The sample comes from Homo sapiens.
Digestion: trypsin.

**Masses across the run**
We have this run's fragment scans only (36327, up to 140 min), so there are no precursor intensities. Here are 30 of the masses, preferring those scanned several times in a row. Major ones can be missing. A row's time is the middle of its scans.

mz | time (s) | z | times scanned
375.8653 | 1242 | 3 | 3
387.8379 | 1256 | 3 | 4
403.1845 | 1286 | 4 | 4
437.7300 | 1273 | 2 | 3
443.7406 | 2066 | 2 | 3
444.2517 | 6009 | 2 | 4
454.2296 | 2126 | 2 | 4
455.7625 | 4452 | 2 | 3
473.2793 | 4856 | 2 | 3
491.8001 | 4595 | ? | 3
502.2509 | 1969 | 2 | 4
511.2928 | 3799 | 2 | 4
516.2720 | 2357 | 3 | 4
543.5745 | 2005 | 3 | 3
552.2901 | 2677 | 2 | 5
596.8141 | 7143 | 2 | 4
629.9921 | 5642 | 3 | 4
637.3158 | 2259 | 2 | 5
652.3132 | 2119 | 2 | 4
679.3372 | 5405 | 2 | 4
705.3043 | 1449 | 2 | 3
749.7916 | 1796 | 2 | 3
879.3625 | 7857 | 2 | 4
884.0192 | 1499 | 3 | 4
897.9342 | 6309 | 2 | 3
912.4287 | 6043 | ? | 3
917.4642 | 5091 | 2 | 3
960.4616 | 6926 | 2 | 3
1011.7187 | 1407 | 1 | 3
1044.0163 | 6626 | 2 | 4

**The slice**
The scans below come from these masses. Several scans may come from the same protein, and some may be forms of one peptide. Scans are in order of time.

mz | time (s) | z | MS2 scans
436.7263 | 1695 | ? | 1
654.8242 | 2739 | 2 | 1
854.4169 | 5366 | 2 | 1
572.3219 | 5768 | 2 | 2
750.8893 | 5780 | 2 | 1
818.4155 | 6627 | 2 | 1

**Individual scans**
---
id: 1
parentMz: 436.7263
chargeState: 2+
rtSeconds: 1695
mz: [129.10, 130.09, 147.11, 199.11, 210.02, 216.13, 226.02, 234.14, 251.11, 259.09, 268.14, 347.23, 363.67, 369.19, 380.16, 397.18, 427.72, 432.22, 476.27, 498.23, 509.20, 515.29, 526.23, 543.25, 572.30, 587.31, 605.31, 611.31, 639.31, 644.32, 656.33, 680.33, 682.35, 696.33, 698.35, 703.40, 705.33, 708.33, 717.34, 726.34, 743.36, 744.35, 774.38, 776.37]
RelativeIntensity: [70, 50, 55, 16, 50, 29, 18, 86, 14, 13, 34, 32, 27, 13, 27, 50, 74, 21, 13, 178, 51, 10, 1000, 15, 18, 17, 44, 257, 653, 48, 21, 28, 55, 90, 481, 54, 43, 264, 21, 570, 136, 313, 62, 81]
Peaks accounted for:
* 129.10 = y1-H2O
* 130.09 = y1-NH3
* 147.11 = y1
* 216.13 = y2-H2O
* 234.14 = y2
* 251.11 = b2-NH3
* 259.09 = EE internal
* 268.14 = b2
* 347.23 = y3
* 363.67 = b6^2
* 369.19 = a3
* 380.16 = b3-NH3
* 397.18 = b3
* 427.72 = parent-H2O^2
* 476.27 = y4
* 498.23 = a4
* 509.20 = b4-NH3
* 526.23 = b4
* 587.31 = y5-H2O
* 605.31 = y5
* 611.31 = a5
* 639.31 = b5
* 698.35 = a6
* 708.33 = b6-H2O
* 726.34 = b6
ID: (pyro)-QREELSK 99%
From: Dematin (DMTN, Q08495)

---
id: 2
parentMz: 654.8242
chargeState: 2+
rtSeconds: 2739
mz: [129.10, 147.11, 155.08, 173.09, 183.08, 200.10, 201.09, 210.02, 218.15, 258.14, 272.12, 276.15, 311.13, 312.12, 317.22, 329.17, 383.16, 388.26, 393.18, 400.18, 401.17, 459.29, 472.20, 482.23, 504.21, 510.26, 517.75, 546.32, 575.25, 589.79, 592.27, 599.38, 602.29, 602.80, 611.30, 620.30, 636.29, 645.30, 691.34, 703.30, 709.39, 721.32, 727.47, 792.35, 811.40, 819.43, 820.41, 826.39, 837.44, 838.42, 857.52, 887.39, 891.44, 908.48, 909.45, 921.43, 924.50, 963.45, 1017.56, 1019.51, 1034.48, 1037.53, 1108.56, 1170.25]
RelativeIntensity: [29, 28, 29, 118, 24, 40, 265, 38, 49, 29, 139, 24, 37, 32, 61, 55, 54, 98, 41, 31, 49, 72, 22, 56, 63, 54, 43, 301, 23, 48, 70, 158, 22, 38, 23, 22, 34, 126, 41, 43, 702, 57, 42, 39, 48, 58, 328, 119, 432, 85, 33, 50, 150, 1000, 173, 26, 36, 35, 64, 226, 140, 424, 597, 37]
Peaks accounted for:
* 129.10 = y1-H2O
* 147.11 = y1
* 173.09 = a2
* 183.08 = b2-H2O
* 200.10 = AQ internal
* 201.09 = b2
* 218.15 = y2
* 272.12 = b3
* 317.22 = y3
* 383.16 = b4-H2O
* 388.26 = y4
* 393.18 = YSAA internal
* 400.18 = AQ(deam)AQ internal
* 401.17 = b4
* 459.29 = y5
* 472.20 = b5
* 510.26 = y10-H2O^2
* 546.32 = y6
* 709.39 = y7
* 819.43 = y8-H2O
* 820.41 = y8-NH3
* 837.44 = y8
* 908.48 = y9
* 1019.51 = y10-H2O
* 1037.53 = y10
* 1108.56 = y11
ID: AEAQ(deam)AQYSAAVAK 99%
From: Inter-alpha-trypsin inhibitor heavy chain H4 (ITIH4, Q14624)

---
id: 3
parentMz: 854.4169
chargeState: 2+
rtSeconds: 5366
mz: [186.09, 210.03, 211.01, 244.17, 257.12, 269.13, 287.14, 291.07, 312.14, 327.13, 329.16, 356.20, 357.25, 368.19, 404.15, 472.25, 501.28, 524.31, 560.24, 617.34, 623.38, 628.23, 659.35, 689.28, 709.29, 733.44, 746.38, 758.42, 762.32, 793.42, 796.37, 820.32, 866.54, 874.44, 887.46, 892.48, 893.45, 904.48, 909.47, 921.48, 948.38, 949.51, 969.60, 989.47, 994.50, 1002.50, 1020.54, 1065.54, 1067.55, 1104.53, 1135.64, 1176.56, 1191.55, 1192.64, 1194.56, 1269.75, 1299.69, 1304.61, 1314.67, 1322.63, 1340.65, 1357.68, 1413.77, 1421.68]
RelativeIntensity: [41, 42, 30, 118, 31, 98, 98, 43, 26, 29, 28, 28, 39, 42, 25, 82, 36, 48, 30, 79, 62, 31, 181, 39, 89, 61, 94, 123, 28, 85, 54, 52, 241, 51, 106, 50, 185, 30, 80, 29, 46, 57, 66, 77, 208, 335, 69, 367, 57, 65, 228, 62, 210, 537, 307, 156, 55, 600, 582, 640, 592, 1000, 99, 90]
Peaks accounted for:
* 186.09 = b2
* 244.17 = y2
* 269.13 = b3-H2O
* 287.14 = b3
* 357.25 = y3
* 368.19 = b4-H2O
* 617.34 = y5
* 746.38 = y6
* 893.45 = y7
* 994.50 = y8
* 1065.54 = y9
* 1176.56 = y10-H2O
* 1194.56 = y10
* 1304.61 = y11-H2O
* 1322.63 = y11
* 1421.68 = y12
ID: ANTVQEATFQ(deam)MELPK 99%
From: Inter-alpha-trypsin inhibitor heavy chain H4 (ITIH4, Q14624)

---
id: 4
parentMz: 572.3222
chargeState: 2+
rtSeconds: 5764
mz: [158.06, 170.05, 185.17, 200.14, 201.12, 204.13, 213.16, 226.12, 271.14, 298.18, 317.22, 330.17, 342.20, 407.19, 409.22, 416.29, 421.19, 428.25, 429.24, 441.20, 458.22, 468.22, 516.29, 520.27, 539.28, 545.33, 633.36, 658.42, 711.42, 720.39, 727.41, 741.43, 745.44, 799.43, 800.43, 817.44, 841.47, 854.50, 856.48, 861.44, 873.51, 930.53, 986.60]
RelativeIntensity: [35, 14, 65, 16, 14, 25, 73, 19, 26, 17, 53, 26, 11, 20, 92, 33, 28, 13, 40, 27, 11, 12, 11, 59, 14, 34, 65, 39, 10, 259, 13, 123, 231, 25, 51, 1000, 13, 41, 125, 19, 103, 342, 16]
Peaks accounted for:
* 158.06 = b1
* 204.13 = y2
* 271.14 = b2
* 317.22 = y3
* 330.17 = SLE internal
* 342.20 = LEV internal
* 416.29 = y4
* 428.25 = y8-H2O^2
* 429.24 = SLEV internal
* 458.22 = QSLE internal
* 468.22 = b4-H2O
* 545.33 = y5
* 658.42 = y6
* 745.44 = y7
* 856.48 = y8-NH3
* 873.51 = y8
ID: (carb)-NIQSLEVIGK 90%
From: Platelet basic protein (PPBP, P02775)

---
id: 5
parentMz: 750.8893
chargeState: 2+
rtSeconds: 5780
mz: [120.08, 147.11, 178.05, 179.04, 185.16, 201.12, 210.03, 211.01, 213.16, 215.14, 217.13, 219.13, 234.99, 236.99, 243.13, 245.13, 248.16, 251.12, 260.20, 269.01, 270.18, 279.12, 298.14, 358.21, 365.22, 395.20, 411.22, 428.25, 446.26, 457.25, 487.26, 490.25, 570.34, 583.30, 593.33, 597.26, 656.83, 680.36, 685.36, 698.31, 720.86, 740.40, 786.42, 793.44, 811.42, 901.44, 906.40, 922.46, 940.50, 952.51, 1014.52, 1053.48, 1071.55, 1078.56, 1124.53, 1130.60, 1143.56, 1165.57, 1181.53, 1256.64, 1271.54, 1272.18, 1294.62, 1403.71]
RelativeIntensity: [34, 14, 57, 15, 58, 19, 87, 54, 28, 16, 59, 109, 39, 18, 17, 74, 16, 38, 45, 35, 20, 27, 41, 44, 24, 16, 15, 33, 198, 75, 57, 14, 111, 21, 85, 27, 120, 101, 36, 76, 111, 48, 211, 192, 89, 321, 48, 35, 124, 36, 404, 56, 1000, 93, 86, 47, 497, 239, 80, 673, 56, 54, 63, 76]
Peaks accounted for:
* 120.08 = Imm-F
* 215.14 = LE-CO internal
* 217.13 = a2
* 243.13 = LE internal
* 245.13 = b2
* 358.21 = b3
* 457.25 = y4
* 487.26 = b4
* 570.34 = y5
* 685.36 = y6
* 786.42 = y7
* 901.44 = y8
* 1014.52 = y9
* 1143.56 = y10
* 1256.64 = y11
* 1403.71 = y12
ID: PFLELDTN(deam)LPANR 99%
From: D-dopachrome decarboxylase (DDT, P30046) (or a close relative)

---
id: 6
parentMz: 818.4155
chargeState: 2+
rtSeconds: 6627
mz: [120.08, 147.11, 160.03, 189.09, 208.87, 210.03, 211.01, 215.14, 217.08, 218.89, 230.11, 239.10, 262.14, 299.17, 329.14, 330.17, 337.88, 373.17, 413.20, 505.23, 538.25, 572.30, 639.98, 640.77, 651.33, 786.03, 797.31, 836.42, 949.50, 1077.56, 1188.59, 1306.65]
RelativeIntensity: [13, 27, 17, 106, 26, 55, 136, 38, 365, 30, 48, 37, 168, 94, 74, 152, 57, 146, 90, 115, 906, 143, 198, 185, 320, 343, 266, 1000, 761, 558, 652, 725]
Peaks accounted for:
* 120.08 = Imm-F
* 147.11 = y1
* 189.09 = a2
* 215.14 = LT internal
* 217.08 = b2
* 230.11 = TQ internal
* 262.14 = y2
* 299.17 = LNA internal
* 330.17 = b3
* 373.17 = y3-H2O
* 413.20 = b4-H2O
* 538.25 = y4
* 651.33 = y5
* 836.42 = y7
* 949.50 = y8
* 1077.56 = y9
* 1188.59 = y10-NH3
* 1306.65 = y11
ID: SELTQQLNALFQ(deam)DK 95%
From: Apolipoprotein A-IV (APOA4, P06727)

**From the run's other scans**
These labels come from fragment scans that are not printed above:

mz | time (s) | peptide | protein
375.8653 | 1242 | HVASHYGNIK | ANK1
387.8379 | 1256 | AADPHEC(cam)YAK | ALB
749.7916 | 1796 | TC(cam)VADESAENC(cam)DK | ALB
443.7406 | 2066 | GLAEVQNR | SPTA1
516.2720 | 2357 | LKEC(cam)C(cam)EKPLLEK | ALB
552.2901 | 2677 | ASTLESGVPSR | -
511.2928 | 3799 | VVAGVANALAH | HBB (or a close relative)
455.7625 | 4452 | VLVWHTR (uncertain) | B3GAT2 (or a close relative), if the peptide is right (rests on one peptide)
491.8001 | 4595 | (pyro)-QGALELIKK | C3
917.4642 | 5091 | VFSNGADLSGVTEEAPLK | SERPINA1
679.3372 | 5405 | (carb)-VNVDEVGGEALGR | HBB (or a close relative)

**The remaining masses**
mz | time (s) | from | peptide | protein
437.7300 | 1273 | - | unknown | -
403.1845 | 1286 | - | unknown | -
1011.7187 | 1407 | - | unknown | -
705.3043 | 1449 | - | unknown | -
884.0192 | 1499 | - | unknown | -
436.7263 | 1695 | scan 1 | (pyro)-QREELSK | DMTN
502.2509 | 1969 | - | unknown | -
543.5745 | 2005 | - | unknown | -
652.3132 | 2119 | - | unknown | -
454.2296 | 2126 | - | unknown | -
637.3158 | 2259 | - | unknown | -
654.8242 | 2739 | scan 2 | AEAQ(deam)AQYSAAVAK | ITIH4
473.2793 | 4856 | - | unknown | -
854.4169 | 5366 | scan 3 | ANTVQEATFQ(deam)MELPK | ITIH4
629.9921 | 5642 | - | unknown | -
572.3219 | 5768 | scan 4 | (carb)-NIQSLEVIGK | PPBP
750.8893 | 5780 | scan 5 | PFLELDTN(deam)LPANR | DDT (or a close relative)
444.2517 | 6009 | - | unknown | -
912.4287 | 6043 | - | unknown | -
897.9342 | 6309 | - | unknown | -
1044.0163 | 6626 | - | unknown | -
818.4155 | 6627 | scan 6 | SELTQQLNALFQ(deam)DK | APOA4
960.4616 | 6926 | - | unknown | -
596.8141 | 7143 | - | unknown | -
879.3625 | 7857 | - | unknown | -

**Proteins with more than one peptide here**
- Scans 2 and 3: 2 peptides of Inter-alpha-trypsin inhibitor heavy chain H4 (ITIH4, Q14624). These scans cover residues 61-75 and 99-111 of its 930 residues.